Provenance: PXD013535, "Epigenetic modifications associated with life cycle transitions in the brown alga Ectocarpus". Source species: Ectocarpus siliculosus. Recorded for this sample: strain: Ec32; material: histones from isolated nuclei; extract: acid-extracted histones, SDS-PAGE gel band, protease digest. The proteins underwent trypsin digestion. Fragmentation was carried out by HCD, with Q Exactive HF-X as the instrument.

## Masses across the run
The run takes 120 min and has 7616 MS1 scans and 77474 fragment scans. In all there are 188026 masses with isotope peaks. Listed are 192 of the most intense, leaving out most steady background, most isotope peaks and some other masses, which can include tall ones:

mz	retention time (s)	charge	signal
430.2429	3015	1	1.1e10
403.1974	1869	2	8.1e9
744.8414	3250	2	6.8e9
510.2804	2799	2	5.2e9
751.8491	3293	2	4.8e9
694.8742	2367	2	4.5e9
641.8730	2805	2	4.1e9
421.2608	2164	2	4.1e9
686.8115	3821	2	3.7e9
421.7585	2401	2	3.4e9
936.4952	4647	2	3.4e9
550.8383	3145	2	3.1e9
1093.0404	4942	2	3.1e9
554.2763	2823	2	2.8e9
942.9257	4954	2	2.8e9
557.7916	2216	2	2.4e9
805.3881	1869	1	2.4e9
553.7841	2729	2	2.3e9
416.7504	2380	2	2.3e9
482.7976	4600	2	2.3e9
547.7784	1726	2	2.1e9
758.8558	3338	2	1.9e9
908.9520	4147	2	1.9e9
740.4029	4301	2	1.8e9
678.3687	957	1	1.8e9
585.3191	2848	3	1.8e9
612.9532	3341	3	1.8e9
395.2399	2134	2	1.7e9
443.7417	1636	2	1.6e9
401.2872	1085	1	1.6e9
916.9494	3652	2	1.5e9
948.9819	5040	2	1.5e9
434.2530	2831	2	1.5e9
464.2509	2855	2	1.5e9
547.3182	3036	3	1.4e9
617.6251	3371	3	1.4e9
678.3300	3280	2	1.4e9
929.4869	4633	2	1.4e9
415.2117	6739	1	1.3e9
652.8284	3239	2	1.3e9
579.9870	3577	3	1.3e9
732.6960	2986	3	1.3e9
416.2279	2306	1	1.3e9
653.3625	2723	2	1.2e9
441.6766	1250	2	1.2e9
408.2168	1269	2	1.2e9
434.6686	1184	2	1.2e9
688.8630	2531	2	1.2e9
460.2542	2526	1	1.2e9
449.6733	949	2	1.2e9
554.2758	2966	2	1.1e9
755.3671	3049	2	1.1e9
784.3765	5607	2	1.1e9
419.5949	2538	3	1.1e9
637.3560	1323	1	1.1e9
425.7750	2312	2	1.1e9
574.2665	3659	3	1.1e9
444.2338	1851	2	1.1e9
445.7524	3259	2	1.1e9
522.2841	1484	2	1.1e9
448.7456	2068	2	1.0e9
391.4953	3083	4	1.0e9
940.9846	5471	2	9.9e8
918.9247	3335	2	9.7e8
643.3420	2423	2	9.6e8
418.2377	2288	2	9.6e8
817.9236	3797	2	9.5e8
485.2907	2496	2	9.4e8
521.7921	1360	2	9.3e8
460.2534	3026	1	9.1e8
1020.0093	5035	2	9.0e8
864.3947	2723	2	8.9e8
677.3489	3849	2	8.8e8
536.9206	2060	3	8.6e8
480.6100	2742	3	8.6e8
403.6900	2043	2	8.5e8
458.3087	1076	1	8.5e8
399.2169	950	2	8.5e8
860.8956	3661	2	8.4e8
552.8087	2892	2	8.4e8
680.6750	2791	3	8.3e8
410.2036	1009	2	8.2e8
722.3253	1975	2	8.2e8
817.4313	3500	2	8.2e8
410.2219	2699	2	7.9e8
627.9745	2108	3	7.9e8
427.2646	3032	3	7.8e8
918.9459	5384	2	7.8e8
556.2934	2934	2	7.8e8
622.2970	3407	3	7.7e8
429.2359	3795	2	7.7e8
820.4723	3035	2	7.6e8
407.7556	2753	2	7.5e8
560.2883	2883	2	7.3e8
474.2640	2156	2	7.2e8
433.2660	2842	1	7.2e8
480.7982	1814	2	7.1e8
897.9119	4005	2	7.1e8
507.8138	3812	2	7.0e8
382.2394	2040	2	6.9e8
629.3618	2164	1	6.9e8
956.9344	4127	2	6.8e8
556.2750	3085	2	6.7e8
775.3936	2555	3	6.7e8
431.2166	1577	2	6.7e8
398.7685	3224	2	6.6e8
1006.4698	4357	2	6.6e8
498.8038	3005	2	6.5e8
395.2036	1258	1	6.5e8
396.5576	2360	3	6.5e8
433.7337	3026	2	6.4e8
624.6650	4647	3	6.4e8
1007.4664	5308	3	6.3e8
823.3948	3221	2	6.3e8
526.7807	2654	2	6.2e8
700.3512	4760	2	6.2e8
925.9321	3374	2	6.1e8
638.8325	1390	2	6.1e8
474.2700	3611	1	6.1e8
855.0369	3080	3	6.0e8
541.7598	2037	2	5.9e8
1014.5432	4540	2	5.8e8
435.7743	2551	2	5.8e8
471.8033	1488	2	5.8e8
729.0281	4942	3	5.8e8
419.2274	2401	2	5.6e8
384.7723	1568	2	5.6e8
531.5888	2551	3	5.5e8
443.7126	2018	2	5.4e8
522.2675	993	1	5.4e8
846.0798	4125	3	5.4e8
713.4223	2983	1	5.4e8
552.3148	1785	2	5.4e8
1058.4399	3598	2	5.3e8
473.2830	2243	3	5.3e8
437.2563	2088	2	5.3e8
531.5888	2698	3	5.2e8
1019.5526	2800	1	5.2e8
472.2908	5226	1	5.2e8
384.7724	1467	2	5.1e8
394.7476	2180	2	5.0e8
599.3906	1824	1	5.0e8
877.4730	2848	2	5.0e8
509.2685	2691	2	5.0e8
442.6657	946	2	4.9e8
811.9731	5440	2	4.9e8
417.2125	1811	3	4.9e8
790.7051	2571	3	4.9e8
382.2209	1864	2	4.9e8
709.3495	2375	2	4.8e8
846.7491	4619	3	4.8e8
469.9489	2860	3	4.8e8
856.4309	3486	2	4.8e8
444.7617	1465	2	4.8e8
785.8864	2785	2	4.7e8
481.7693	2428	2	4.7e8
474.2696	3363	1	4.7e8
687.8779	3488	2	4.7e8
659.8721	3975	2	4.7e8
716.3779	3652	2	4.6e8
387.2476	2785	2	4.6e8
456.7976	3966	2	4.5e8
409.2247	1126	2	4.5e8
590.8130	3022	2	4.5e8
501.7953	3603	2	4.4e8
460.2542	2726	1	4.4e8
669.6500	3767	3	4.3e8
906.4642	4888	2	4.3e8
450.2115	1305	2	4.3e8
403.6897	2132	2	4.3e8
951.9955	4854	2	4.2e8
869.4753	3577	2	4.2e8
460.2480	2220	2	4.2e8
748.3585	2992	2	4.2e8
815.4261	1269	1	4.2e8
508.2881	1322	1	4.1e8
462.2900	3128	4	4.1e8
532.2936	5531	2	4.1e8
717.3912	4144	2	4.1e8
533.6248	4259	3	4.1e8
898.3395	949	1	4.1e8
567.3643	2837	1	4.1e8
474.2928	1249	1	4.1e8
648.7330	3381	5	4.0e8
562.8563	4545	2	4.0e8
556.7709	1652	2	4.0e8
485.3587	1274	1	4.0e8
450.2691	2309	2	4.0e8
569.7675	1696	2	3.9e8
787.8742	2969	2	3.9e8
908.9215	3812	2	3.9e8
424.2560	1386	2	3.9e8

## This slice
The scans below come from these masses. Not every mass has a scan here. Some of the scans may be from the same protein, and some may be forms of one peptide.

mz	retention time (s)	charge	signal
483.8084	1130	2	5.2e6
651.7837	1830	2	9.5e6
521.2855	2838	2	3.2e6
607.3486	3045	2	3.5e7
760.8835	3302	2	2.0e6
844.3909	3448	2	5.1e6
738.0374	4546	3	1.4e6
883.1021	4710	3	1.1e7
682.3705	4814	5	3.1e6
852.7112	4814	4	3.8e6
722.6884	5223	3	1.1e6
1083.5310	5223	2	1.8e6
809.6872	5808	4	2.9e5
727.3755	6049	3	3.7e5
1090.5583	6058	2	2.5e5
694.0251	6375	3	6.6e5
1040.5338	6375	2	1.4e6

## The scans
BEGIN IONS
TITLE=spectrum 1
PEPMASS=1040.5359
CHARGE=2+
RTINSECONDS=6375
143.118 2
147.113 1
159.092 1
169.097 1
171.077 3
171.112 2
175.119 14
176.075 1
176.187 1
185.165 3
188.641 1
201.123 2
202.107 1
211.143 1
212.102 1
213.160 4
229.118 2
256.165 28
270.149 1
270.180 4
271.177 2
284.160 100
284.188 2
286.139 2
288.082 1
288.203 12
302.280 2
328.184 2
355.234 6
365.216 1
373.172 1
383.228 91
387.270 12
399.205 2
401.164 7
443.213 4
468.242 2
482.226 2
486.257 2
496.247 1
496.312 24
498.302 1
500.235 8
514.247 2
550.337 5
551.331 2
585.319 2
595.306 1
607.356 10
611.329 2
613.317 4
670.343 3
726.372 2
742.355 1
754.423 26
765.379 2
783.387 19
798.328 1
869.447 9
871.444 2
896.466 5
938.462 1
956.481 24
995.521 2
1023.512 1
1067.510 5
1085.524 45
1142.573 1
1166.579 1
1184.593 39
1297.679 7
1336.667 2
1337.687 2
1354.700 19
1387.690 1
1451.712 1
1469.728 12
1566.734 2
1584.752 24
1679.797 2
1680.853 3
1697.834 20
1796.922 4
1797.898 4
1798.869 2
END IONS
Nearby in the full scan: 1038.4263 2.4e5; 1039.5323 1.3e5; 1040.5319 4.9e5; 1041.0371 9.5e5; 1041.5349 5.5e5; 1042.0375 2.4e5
Interpretation: [Acetyl]-AGLVIDDGLVESDFGYVLR [99%]
Annotation: {"int. GL-CO": 143.118, "b2": 171.077, "int. GL": 171.112, "y1": 175.119, "int. LV-CO": 185.165, "int. ID-CO": 201.123, "int. LV": 213.160, "int. ID": 229.118, "a3": 256.165, "int. GLV": 270.180, "y2-NH3": 271.177, "b3": 284.160, "int. DGL": 286.139, "int. DDG": 288.082, "y2": 288.203, "int. VID": 328.184, "a4": 355.234, "b4-H2O": 365.216, "b4": 383.228, "y3": 387.270, "int. IDDG": 401.164, "int. VIDD": 443.213, "b5": 496.312, "y4": 550.337, "y5": 607.356, "b7": 726.372, "y6": 754.423, "b8-H2O": 765.379, "b8": 783.387, "y7": 869.447, "b9": 896.466, "y8": 956.481, "y9-H2O": 1067.510, "y9": 1085.524, "y10-H2O": 1166.579, "y10": 1184.593, "y11": 1297.679, "y12": 1354.700, "y13-H2O": 1451.712, "y13": 1469.728, "y14-H2O": 1566.734, "y14": 1584.752, "y15": 1697.834}

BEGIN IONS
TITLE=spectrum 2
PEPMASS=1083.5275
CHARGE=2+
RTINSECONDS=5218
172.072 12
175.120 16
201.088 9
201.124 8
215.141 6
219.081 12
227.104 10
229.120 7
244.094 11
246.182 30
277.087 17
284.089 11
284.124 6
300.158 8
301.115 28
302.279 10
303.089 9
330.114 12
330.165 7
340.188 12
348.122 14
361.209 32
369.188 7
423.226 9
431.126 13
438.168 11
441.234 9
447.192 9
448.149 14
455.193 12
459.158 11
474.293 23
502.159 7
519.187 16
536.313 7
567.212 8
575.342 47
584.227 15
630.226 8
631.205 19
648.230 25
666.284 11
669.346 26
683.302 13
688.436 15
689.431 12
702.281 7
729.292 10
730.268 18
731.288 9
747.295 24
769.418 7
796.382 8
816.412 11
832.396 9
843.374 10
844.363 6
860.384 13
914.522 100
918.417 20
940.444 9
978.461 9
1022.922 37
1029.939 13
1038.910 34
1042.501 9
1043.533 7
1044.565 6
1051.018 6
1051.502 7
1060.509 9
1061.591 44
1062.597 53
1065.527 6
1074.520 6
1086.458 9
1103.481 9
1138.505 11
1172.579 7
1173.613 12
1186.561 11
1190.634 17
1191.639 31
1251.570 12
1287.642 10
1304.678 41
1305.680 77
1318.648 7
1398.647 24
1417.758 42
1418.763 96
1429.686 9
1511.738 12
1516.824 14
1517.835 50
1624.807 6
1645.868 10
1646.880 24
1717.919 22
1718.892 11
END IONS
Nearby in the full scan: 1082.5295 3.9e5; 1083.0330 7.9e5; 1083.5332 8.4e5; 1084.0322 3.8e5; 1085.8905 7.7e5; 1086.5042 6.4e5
Interpretation: GNEM[Oxidation]AEVLNEFPELTIDVK with an M+2 precursor [99%]
Annotation: {"b2": 172.072, "y2": 246.182, "b3-NH3": 284.089, "int. AEV": 300.158, "b3": 301.115, "int. EM[Oxidation]A-H2O": 330.114, "int. TID": 330.165, "int. PEL": 340.188, "int. EM[Oxidation]A": 348.122, "y3": 361.209, "b4-NH3": 431.126, "int. PELT": 441.234, "int. M[Oxidation]AEV": 447.192, "b4": 448.149, "b5-CH4SO": 455.193, "y4": 474.293, "b5-NH3": 502.159, "b5": 519.187, "y5": 575.342, "b6-H2O": 630.226, "b6-NH3": 631.205, "b6": 648.230, "int. PELTID": 669.346, "b7-CH4SO": 683.302, "b7-H2O": 729.292, "b7-NH3": 730.268, "b7": 747.295, "b8-CH4SO": 796.382, "b8": 860.384, "y8": 914.522, "y9-NH3": 1044.565, "y9": 1061.591, "y9 13C": 1062.597, "y10-NH3": 1173.613, "y10": 1190.634, "y10 13C": 1191.639, "y11-NH3": 1287.642, "y11": 1304.678, "y11 13C": 1305.680, "y12": 1417.758, "y12 13C": 1418.763, "y13": 1516.824, "y13 13C": 1517.835, "y14": 1645.868, "y14 13C": 1646.880}

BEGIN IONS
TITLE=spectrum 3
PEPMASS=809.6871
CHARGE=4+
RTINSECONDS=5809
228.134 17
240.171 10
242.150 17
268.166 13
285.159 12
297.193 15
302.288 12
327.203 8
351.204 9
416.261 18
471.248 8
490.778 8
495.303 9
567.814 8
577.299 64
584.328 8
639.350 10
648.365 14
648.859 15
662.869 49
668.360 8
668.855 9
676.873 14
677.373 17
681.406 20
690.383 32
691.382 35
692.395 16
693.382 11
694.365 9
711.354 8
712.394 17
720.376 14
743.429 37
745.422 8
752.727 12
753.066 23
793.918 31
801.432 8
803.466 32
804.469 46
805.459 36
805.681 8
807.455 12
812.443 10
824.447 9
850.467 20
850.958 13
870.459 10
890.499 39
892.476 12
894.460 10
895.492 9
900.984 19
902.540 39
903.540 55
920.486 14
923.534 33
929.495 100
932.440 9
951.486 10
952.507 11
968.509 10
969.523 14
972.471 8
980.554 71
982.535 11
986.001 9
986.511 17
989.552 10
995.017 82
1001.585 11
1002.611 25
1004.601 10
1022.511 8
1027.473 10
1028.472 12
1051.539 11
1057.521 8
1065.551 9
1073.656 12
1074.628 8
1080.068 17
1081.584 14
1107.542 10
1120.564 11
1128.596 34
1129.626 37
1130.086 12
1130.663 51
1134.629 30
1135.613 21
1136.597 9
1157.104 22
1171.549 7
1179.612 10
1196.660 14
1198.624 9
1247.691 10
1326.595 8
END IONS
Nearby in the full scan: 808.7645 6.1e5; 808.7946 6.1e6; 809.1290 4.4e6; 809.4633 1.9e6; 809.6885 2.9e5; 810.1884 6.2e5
Interpretation: RQPLSVELGPGIMGTIFDGIQRPLEDIAGR [99%]
Annotation: {"int. LGP": 268.166, "y4": 416.261, "int. LEDI": 471.248, "b9 2+": 490.778, "b4": 495.303, "b11 2+": 567.814, "y12 2+": 662.869, "b6": 681.406, "y13 2+": 720.376, "y21 3+": 752.727, "y21 3+ 13C": 753.066, "y14 2+": 793.918, "y15 2+": 850.467, "y8": 870.459, "y16-NH3 2+": 892.476, "y16 2+": 900.984, "y17-H2O 2+": 920.486, "b8": 923.534, "y17 2+": 929.495, "b9": 980.554, "y18-H2O 2+": 986.001, "y18-NH3 2+": 986.511, "y18 2+": 995.017, "y20 2+": 1080.068, "y21 2+": 1128.596, "b11": 1134.629, "y22 2+": 1157.104}
Likely co-fragmented peptide: QILGNGQLSGLNVGAVVILPEGFK, 3+, precursor 808.46. Ions: b2 242.150, y3 351.204, y5 577.299, y6 690.383, y7 803.466, y8 902.540

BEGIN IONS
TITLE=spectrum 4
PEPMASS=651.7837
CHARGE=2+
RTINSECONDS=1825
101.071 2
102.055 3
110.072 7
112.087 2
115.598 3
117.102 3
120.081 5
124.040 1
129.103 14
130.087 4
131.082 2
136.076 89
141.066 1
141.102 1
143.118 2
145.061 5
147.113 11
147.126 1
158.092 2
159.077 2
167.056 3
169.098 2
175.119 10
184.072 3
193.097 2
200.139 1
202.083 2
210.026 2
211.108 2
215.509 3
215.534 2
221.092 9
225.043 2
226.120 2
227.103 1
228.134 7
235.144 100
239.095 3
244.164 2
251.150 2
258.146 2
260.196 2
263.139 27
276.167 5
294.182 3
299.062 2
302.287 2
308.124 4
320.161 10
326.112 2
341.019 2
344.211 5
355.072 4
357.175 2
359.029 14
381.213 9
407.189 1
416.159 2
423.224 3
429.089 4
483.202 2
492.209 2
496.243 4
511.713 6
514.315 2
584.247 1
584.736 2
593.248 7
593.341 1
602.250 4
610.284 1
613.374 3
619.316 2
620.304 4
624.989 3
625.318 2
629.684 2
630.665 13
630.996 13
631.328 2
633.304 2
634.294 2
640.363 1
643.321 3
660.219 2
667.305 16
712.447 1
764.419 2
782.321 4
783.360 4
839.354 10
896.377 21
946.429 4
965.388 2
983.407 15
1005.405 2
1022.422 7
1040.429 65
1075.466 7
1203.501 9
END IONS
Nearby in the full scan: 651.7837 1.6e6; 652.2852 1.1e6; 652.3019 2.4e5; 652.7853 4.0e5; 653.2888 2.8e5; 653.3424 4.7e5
Interpretation: VYGSGGDGNDSFK [99%]
Annotation: {"Imm-F": 120.081, "y1-H2O": 129.103, "y1-NH3": 130.087, "Imm-Y": 136.076, "int. GS": 145.061, "y1": 147.113, "int. GSG-H2O": 184.072, "int. YG-CO": 193.097, "int. GSG": 202.083, "int. YG": 221.092, "a2": 235.144, "b2": 263.139, "y2": 294.182, "int. YGS": 308.124, "b3": 320.161, "y3": 381.213, "b4": 407.189, "y10-H2O 2+": 483.202, "y10 2+": 492.209, "y4": 496.243, "y11-H2O 2+": 511.713, "y12 2+": 602.250, "y5": 610.284, "y6": 667.305, "y8": 839.354, "y9": 896.377, "y10-H2O": 965.388, "y10": 983.407, "y11-H2O": 1022.422, "y11": 1040.429, "y12": 1203.501}
Likely co-fragmented peptide: VQEYYTQDTR, 2+, precursor 651.80. Ions: y1 175.119, b2 228.134, y2 276.167, b3 357.175, y5 620.304, y6 783.360, y7 946.429, y8 1075.466

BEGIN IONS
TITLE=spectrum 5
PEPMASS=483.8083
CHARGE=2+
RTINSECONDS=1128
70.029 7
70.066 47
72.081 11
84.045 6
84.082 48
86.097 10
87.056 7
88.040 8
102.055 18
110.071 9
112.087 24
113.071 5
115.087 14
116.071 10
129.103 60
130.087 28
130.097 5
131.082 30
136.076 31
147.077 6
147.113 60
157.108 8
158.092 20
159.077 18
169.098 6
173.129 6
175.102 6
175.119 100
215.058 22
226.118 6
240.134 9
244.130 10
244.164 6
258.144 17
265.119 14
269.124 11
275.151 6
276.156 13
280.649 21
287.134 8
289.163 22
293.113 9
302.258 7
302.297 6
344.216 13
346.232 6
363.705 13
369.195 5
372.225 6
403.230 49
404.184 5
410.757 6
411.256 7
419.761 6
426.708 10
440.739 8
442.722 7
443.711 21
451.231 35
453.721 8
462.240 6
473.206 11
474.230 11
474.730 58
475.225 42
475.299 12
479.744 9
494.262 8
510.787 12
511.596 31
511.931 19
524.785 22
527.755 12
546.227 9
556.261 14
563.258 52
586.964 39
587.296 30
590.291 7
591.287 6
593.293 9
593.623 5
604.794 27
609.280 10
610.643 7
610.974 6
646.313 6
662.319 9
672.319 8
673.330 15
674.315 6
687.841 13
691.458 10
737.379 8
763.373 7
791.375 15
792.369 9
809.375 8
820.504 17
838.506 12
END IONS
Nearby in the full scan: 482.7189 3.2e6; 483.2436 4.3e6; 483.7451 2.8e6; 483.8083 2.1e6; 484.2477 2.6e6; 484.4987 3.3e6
Interpretation: unassigned

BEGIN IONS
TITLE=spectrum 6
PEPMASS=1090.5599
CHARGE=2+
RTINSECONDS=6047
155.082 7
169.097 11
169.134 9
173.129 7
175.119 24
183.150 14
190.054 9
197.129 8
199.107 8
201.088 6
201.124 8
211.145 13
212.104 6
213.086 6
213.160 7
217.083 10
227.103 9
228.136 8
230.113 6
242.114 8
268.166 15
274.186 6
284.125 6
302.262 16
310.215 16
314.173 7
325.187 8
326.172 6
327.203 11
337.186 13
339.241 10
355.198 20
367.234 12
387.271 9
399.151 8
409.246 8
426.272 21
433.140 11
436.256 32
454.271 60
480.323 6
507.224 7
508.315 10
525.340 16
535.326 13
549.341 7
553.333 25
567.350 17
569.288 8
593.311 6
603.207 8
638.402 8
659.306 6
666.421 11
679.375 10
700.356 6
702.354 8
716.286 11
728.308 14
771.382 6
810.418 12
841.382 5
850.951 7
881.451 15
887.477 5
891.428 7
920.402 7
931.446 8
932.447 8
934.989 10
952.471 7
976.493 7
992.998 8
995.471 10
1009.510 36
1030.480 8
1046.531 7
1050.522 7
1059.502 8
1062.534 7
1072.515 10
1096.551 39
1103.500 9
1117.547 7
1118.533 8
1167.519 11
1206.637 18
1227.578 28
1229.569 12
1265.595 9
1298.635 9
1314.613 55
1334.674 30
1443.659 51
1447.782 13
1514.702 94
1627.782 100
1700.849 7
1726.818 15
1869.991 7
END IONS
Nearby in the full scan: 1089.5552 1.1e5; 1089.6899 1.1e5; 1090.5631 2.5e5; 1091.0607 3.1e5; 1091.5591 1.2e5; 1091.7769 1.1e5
Interpretation: VSGPLVIAESMSGAAMYELVR [99%]
Annotation: {"int. GP": 155.082, "b2-H2O": 169.097, "y1": 175.119, "int. PL-CO": 183.150, "int. AE": 201.088, "int. PL": 211.145, "int. LV": 213.160, "int. ES": 217.083, "int. SGP": 242.114, "int. GPL": 268.166, "y2": 274.186, "int. PLV": 310.215, "int. IAE": 314.173, "int. SGPL": 355.198, "int. GPLV": 367.234, "y3": 387.271, "a5": 426.272, "b5-H2O": 436.256, "b5": 454.271, "a6": 525.340, "b6-H2O": 535.326, "b6": 553.333, "b7": 666.421, "y5": 679.375, "y6": 810.418, "y7": 881.451, "y9": 1009.510, "y10": 1096.551, "y11": 1227.578, "y12": 1314.613, "y13": 1443.659, "y14": 1514.702, "y15": 1627.782}

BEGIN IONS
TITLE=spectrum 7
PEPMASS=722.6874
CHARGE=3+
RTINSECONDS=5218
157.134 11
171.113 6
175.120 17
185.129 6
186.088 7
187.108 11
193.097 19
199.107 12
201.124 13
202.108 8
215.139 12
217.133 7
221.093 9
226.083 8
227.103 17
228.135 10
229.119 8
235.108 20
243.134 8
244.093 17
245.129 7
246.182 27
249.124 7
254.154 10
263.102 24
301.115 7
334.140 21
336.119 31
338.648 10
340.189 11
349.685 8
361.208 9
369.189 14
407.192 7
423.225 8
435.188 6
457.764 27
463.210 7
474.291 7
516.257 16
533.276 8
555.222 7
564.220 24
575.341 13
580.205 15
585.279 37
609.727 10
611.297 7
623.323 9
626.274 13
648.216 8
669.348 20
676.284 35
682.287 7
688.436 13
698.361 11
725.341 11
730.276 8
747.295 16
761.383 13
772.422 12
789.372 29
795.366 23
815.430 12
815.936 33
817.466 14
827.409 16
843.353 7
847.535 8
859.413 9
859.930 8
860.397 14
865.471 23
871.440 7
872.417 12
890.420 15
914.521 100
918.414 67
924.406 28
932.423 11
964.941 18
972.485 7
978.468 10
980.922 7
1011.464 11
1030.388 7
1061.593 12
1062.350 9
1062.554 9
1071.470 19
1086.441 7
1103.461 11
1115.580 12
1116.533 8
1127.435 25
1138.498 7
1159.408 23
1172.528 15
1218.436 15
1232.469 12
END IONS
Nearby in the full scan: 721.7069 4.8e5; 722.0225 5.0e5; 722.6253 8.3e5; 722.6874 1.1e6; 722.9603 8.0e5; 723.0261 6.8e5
Interpretation: GNEM[Oxidation]AEVLNEFPELTIDVK with an M+2 precursor [95%]
Annotation: {"y2": 246.182, "b3": 301.115, "y3": 361.208, "y8 2+": 457.764, "y4": 474.291, "y5": 575.341, "y6": 688.436, "b7-NH3": 730.276, "b7": 747.295, "y7": 817.466, "b8-NH3": 843.353, "b8": 860.397, "y8": 914.521, "y9": 1061.593, "b10-NH3": 1086.441, "b10": 1103.461}

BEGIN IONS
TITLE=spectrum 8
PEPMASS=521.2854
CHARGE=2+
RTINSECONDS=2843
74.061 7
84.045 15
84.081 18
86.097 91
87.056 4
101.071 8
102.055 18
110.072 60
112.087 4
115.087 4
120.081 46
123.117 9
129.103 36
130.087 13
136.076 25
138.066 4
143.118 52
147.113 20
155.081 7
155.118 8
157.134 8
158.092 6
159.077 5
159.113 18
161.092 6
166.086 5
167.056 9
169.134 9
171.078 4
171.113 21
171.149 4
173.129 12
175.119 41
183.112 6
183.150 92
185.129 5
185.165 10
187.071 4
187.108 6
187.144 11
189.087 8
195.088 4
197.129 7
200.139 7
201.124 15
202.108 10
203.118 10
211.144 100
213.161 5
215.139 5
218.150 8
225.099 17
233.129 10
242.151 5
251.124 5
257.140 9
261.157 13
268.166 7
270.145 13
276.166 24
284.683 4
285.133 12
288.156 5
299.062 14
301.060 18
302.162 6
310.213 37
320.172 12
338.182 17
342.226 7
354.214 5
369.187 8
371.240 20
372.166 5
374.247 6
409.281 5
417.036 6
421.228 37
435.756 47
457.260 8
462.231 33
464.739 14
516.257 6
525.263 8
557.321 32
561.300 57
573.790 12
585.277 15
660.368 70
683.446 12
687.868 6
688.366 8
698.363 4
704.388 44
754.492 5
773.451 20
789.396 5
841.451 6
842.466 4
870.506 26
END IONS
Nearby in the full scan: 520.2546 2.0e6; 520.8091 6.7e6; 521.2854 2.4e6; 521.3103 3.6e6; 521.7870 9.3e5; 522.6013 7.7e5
Interpretation: LSHFWPVR [99%]
Annotation: {"Imm-L/I": 86.097, "Imm-H": 110.072, "Imm-R-NH3": 112.087, "Imm-F": 120.081, "y1-NH3": 158.092, "a2": 173.129, "y1": 175.119, "b2-H2O": 183.112, "b2": 201.124, "b3-H2O": 320.172, "b3": 338.182, "y3-NH3": 354.214, "y3": 371.240, "int. SHF": 372.166, "y6 2+": 421.228, "y7 2+": 464.739, "y4": 557.321, "y5": 704.388, "y6": 841.451}
Likely co-fragmented peptide: AVPLVVGETR, 2+, precursor 520.81. Ions: b2 171.113, b3 268.166, y2 276.166, y4 462.231, y5 561.300, y6 660.368, y7 773.451, y8 870.506

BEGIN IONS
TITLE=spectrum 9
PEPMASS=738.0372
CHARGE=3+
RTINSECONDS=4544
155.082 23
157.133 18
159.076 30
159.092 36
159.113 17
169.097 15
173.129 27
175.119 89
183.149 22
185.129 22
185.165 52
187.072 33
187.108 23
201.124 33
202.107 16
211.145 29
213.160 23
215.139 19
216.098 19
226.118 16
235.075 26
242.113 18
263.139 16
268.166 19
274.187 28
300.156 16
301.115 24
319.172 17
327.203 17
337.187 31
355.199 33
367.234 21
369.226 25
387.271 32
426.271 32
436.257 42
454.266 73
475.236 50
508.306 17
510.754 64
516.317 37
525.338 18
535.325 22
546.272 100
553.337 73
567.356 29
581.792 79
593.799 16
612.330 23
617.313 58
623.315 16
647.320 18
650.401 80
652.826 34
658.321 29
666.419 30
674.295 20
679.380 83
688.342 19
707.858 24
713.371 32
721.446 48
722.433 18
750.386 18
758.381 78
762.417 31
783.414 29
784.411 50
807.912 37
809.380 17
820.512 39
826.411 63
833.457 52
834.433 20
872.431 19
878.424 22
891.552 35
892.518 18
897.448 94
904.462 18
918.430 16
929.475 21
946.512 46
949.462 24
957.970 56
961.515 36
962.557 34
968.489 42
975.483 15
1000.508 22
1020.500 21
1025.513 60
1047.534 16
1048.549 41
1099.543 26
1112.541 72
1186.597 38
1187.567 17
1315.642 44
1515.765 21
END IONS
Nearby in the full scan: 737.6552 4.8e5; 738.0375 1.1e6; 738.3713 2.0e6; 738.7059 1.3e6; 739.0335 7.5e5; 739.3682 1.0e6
Relative to scan 6, this peptide measures about 31.98 Da heavier. Recurring here: that scan's b5, b6, b7, y1, y2, y3 and y5.
Interpretation: VSGPLVIAESM[Oxidation]SGAAM[Oxidation]YELVR [99%]
Annotation: {"a2": 159.113, "b2-H2O": 169.097, "y1": 175.119, "b2": 187.108, "int. SGA": 216.098, "b3-H2O": 226.118, "int. SGP": 242.113, "int. GPL": 268.166, "y2": 274.187, "int. SGPL": 355.199, "int. GPLV": 367.234, "y3": 387.271, "a5": 426.271, "b5-H2O": 436.257, "b5": 454.266, "y4": 516.317, "a6": 525.338, "b6-H2O": 535.325, "b6": 553.337, "b7": 666.419, "y5": 679.380, "y6-CH4SO": 762.417, "y6-NH3": 809.380, "y6": 826.411, "y7-CH4SO": 833.457, "y7": 897.448, "y9-CH4SO": 961.515, "y8": 968.489, "y9": 1025.513, "y10-CH4SO": 1048.549, "y10": 1112.541}

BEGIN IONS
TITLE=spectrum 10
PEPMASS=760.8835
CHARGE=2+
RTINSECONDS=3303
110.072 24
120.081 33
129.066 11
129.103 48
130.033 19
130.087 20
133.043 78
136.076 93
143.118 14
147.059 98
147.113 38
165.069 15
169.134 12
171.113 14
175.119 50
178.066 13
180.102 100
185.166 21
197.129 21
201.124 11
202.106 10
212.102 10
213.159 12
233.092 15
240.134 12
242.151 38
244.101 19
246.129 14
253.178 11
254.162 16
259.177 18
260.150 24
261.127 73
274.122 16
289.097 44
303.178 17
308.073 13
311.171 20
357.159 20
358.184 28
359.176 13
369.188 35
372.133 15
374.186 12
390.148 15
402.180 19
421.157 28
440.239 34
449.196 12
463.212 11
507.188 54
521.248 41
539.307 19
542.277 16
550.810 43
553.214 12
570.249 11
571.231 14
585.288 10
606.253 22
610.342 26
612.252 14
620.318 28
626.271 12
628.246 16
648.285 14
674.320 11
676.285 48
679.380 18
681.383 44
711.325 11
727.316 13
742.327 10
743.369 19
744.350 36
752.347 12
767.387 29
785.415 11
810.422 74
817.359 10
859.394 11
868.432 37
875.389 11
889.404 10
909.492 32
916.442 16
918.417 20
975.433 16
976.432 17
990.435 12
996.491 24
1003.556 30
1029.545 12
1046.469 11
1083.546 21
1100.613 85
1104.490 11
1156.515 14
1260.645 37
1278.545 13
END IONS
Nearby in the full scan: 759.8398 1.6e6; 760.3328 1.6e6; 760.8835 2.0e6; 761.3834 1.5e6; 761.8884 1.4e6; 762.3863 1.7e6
Interpretation: IM[Oxidation]C[Carbamidomethyl]PPNIYGNVVK [90%]
Annotation: {"y1-H2O": 129.103, "y1-NH3": 130.087, "Imm-C(cam)": 133.043, "Imm-Y": 136.076, "y1": 147.113, "b2-CH4SO": 197.129, "b2": 261.127, "b3-CH4SO": 357.159, "b3": 421.157, "y10 2+": 550.810, "y6": 679.380, "y9": 1003.556, "y10": 1100.613, "y11": 1260.645}

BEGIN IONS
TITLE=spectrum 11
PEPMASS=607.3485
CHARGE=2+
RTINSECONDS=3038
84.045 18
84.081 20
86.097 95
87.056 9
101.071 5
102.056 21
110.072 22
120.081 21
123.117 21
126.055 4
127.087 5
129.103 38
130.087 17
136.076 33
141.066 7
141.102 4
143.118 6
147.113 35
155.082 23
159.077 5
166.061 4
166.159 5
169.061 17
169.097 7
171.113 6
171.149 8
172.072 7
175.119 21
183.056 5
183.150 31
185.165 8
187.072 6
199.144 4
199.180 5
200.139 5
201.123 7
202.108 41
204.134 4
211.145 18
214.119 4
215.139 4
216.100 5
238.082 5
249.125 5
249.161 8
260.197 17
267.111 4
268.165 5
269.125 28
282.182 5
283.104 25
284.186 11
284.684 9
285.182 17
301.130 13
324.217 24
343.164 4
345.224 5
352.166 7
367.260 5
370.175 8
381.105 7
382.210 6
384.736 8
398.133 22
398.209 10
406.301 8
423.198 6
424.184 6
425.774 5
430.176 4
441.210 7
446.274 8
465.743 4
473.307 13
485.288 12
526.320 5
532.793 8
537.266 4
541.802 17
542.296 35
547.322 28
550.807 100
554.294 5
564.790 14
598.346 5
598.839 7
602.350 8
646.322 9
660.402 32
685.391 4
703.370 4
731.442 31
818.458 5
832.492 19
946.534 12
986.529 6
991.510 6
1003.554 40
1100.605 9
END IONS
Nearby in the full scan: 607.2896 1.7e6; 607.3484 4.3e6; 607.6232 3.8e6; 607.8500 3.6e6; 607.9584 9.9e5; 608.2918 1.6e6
Interpretation: LPGNTALTTGLR [99%]
Annotation: {"Imm-L/I": 86.097, "Imm-N": 87.056, "y1": 175.119, "a2": 183.150, "b2": 211.145, "b3": 268.165, "int. PGN": 269.125, "y3": 345.224, "int. PGNT": 370.175, "b4": 382.210, "int. PGNTA": 441.210, "y4": 446.274, "b6-NH3": 537.266, "y11-H2O 2+": 541.802, "y11-NH3 2+": 542.296, "y5": 547.322, "y11 2+": 550.807, "b6": 554.294, "prec-H2O 2+": 598.346, "prec-NH3 2+": 598.839, "y6": 660.402, "y7": 731.442, "y8": 832.492, "y9": 946.534, "y10-NH3": 986.529, "y10": 1003.554, "y11": 1100.605}

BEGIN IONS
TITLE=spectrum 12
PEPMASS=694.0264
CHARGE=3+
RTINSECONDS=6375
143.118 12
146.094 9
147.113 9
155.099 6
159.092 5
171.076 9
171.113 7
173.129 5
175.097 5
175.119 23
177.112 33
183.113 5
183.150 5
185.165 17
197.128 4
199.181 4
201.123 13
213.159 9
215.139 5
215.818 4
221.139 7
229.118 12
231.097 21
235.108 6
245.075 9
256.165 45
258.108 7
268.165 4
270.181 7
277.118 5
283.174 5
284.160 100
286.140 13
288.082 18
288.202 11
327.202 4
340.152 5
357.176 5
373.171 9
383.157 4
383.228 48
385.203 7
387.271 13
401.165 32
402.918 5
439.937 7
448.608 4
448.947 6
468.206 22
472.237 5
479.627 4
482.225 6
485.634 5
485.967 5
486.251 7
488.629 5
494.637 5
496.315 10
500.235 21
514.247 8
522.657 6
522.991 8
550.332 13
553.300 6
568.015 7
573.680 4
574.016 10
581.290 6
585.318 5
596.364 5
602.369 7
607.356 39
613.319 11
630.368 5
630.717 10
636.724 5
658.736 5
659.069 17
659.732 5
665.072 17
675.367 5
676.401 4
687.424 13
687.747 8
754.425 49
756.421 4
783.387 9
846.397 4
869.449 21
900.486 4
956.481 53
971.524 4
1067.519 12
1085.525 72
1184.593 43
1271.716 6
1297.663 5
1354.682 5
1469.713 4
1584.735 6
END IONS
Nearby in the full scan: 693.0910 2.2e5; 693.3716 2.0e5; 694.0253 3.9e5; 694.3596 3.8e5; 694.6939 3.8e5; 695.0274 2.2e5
Same neutral mass as scan 1, in a different charge state and at about the same time. The peaks in common include scan 1's y4, y5, y6, y7, y8, y9, y10 and y13.
Interpretation: [Acetyl]-AGLVIDDGLVESDFGYVLR [99%]
Annotation: {"int. GL-CO": 143.118, "b2": 171.076, "int. GL": 171.113, "y1": 175.119, "int. LV-CO": 185.165, "int. ID-CO": 201.123, "int. LV": 213.159, "int. ID": 229.118, "a3": 256.165, "int. GLV": 270.181, "b3": 284.160, "int. DGL": 286.140, "int. DDG": 288.082, "y2": 288.202, "b4": 383.228, "y3": 387.271, "int. IDDG": 401.165, "b5": 496.315, "y4": 550.332, "y5": 607.356, "y6": 754.425, "b8": 783.387, "y7": 869.449, "y8": 956.481, "y9-H2O": 1067.519, "y9": 1085.525, "y10": 1184.593, "y13": 1469.713}

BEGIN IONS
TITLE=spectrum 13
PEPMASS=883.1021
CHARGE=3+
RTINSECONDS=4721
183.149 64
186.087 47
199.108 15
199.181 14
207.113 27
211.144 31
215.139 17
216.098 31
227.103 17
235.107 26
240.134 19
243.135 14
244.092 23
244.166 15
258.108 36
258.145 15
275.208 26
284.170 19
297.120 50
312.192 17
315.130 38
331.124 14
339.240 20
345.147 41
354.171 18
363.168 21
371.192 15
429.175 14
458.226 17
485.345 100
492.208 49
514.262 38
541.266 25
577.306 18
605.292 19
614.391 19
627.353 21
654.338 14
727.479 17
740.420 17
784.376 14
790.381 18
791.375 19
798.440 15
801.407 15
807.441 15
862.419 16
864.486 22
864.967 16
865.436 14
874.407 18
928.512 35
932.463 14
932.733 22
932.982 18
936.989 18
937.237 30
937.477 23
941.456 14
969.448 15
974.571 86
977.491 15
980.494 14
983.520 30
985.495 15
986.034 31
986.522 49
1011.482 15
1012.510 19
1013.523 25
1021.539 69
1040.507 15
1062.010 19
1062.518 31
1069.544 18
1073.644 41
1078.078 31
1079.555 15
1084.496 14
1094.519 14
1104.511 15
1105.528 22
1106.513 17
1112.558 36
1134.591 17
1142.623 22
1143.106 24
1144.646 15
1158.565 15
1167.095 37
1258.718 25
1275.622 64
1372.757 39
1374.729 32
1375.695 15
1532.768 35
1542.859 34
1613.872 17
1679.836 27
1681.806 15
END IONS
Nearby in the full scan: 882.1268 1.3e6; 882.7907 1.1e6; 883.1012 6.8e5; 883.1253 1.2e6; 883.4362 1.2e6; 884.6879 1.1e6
Interpretation: EGQPITGGDIFGTVYENELITEHK [99%]
Annotation: {"y3 2+": 207.113, "y2": 284.170, "b3-H2O": 297.120, "b3": 315.130, "y4": 514.262, "y5": 627.353, "y6": 740.420, "y8": 983.520, "y18 2+": 1011.482, "y19 2+": 1062.010, "y19 2+ 13C": 1062.518, "y9": 1112.558, "y21-NH3 2+": 1158.565, "y21 2+": 1167.095, "y10": 1275.622, "y13": 1532.768, "y14": 1679.836}

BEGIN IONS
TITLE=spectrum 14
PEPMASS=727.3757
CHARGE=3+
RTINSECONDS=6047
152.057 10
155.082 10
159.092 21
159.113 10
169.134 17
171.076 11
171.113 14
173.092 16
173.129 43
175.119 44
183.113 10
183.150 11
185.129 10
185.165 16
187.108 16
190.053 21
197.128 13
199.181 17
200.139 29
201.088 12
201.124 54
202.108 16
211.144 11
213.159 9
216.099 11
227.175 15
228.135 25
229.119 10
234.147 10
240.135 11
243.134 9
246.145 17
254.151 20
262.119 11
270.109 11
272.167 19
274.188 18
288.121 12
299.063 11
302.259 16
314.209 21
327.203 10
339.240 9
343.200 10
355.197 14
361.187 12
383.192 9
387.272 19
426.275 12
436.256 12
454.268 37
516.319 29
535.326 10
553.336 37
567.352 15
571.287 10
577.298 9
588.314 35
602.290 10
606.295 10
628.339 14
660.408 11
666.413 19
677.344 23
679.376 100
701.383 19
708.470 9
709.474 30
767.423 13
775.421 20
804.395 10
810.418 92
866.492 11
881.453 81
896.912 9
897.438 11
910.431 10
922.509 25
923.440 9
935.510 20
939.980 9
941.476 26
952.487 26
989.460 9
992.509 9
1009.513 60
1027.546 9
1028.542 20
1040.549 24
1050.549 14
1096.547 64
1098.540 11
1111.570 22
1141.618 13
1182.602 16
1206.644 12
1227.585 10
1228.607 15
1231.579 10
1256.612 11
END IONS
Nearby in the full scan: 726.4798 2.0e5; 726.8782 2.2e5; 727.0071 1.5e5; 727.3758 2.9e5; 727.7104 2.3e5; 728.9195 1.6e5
The same neutral mass as scan 6, in a different charge state and at about the same time. The peaks in common include that scan's y2, y3, y5, y6, y7, y9, y10 and y11.
Interpretation: VSGPLVIAESMSGAAMYELVR [99%]
Annotation: {"a2": 159.113, "y1": 175.119, "b2": 187.108, "int. SGA": 216.099, "int. AES-H2O": 270.109, "y2": 274.188, "int. AES": 288.121, "int. SGPL": 355.197, "y3": 387.272, "a5": 426.275, "b5-H2O": 436.256, "b5": 454.268, "y4": 516.319, "b6-H2O": 535.326, "b6": 553.336, "b7": 666.413, "y5": 679.376, "y6": 810.418, "b9": 866.492, "y7": 881.453, "b10-H2O": 935.510, "y8": 952.487, "y9": 1009.513, "y10": 1096.547, "y11": 1227.585}

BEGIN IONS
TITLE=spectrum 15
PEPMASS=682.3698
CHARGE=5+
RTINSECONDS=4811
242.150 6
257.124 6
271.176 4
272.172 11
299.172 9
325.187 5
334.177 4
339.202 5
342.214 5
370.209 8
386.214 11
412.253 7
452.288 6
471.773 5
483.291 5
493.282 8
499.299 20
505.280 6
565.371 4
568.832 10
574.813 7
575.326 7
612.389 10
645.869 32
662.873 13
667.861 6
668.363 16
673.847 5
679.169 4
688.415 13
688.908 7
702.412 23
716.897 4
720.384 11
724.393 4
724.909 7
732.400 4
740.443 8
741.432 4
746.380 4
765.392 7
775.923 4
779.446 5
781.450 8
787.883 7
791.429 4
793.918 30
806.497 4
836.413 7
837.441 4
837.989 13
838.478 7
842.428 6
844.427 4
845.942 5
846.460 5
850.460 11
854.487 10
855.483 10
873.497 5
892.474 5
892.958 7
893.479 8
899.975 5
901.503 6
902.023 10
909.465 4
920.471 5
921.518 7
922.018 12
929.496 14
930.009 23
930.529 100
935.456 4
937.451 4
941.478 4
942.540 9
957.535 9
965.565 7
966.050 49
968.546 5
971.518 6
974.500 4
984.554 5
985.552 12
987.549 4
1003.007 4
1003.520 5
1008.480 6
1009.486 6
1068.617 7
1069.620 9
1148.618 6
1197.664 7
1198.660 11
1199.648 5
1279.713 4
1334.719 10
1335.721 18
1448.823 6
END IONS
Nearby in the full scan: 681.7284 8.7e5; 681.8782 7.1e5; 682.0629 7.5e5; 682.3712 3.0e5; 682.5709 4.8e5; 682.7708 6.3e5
Against scan 3, this peptide measures about 172.09 Da heavier. The peaks in common include scan 3's y12 2+, y13 2+, y14 2+, y15 2+ and y17 2+.
Interpretation: RRQPLSVELGPGIM[Oxidation]GTIFDGIQRPLEDIAGR [90%]
Annotation: {"int. LGPG": 325.187, "int. QPL": 339.202, "y9-NH3 2+": 505.280, "b10 2+": 568.832, "b12 2+": 645.869, "y12 2+": 662.873, "b13 2+": 702.412, "y13 2+": 720.384, "b14 2+": 775.923, "y14 2+": 793.918, "b16-NH3 2+": 846.460, "y15 2+": 850.460, "y16-NH3 2+": 892.474, "y17 2+": 929.496, "y18 2+": 1003.007}
Likely co-fragmented peptide: LAGGAILIHETLNQIINPR, 3+, precursor 681.73. Ions: b3 242.150, y2 272.172, b4 299.172, b5 370.209, y3 386.214, b6 483.291, y4 499.299, y6 740.443, y7 854.487, y9 1068.617, y10 1197.664, y11 1334.719

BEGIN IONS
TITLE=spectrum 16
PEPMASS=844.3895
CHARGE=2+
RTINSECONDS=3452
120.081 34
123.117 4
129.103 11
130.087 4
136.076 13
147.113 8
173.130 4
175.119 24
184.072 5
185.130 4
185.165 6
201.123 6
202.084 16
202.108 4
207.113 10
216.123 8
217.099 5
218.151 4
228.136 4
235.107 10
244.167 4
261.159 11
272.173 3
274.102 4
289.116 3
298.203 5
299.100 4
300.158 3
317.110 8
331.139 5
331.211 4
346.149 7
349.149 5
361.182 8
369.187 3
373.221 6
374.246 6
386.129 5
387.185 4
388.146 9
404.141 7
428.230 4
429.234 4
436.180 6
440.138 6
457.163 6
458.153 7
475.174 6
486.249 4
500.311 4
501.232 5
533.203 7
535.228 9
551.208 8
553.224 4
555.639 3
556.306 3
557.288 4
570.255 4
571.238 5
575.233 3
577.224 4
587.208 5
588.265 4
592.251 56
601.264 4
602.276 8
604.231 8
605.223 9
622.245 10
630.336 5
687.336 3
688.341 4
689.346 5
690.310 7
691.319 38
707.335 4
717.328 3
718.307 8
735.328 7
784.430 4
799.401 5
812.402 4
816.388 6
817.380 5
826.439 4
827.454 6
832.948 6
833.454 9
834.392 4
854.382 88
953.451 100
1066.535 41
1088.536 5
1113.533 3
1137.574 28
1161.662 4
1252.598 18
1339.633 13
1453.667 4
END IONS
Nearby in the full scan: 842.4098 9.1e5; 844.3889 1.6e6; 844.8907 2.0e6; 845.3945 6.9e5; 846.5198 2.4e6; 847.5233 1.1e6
Interpretation: FSNSDAIVYVGC[Propionamide]GER [90%]
Annotation: {"Imm-F": 120.081, "Imm-Y": 136.076, "y1": 175.119, "int. SN-H2O": 184.072, "int. AI": 185.130, "int. SN": 202.084, "a2": 207.113, "b2-H2O": 217.099, "b2": 235.107, "int. SDA": 274.102, "int. SNS": 289.116, "int. NSD-H2O": 299.100, "int. NSD": 317.110, "b3-H2O": 331.139, "b3": 349.149, "y3": 361.182, "int. SDAI": 387.185, "int. NSDA": 388.146, "int. SNSD": 404.141, "b4": 436.180, "b5-H2O": 533.203, "y4": 535.228, "b5": 551.208, "y5": 592.251, "b6-H2O": 604.231, "b6-NH3": 605.223, "b6": 622.245, "y6": 691.319, "a7": 707.335, "b7-H2O": 717.328, "b7-NH3": 718.307, "b7": 735.328, "b8-H2O": 816.388, "b8-NH3": 817.380, "b8": 834.392, "y7": 854.382, "y8": 953.451, "y9": 1066.535, "y10": 1137.574, "y11": 1252.598, "y12": 1339.633, "y13": 1453.667}

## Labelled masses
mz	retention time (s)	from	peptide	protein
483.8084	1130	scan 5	no label	-
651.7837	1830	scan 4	VYGSGGDGNDSFK	H(+)-transporting two-sector ATPase (D8LGA9)
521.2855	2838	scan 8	LSHFWPVR	H(+)-transporting two-sector ATPase (D8LGA9)
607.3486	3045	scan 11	LPGNTALTTGLR	H(+)-transporting two-sector ATPase (D8LGA9)
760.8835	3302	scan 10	IM[Oxidation]C[Carbamidomethyl]PPNIYGNVVK	H(+)-transporting two-sector ATPase (D8LGA9)
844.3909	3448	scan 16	FSNSDAIVYVGC[Propionamide]GER	H(+)-transporting two-sector ATPase (D8LGA9)
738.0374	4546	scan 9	VSGPLVIAESM[Oxidation]SGAAM[Oxidation]YELVR	H(+)-transporting two-sector ATPase (D8LGA9)
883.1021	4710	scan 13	EGQPITGGDIFGTVYENELITEHK	H(+)-transporting two-sector ATPase (D8LGA9)
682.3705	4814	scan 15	RRQPLSVELGPGIM[Oxidation]GTIFDGIQRPLEDIAGR	H(+)-transporting two-sector ATPase (D8LGA9)
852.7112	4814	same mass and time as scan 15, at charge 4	RRQPLSVELGPGIM[Oxidation]GTIFDGIQRPLEDIAGR	H(+)-transporting two-sector ATPase (D8LGA9)
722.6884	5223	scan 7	GNEM[Oxidation]AEVLNEFPELTIDVK with an M+2 precursor	H(+)-transporting two-sector ATPase (D8LGA9)
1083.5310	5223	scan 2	GNEM[Oxidation]AEVLNEFPELTIDVK with an M+2 precursor	H(+)-transporting two-sector ATPase (D8LGA9)
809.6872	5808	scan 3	RQPLSVELGPGIMGTIFDGIQRPLEDIAGR	H(+)-transporting two-sector ATPase (D8LGA9)
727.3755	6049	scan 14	VSGPLVIAESMSGAAMYELVR	H(+)-transporting two-sector ATPase (D8LGA9)
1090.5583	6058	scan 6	VSGPLVIAESMSGAAMYELVR	H(+)-transporting two-sector ATPase (D8LGA9)
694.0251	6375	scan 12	[Acetyl]-AGLVIDDGLVESDFGYVLR	H(+)-transporting two-sector ATPase (D8LGA9)
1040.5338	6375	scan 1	[Acetyl]-AGLVIDDGLVESDFGYVLR	H(+)-transporting two-sector ATPase (D8LGA9)

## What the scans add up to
- Scans 1, 2, 3, 4, 6, 7, 8, 9, 10, 11, 12, 13, 14, 15 and 16: 11 peptides of H(+)-transporting two-sector ATPase (Esi_0165_0035, D8LGA9). These scans cover residues 2-41, 79-109, 139-188, 209-216, 225-236 and 270-303 of its 620 residues.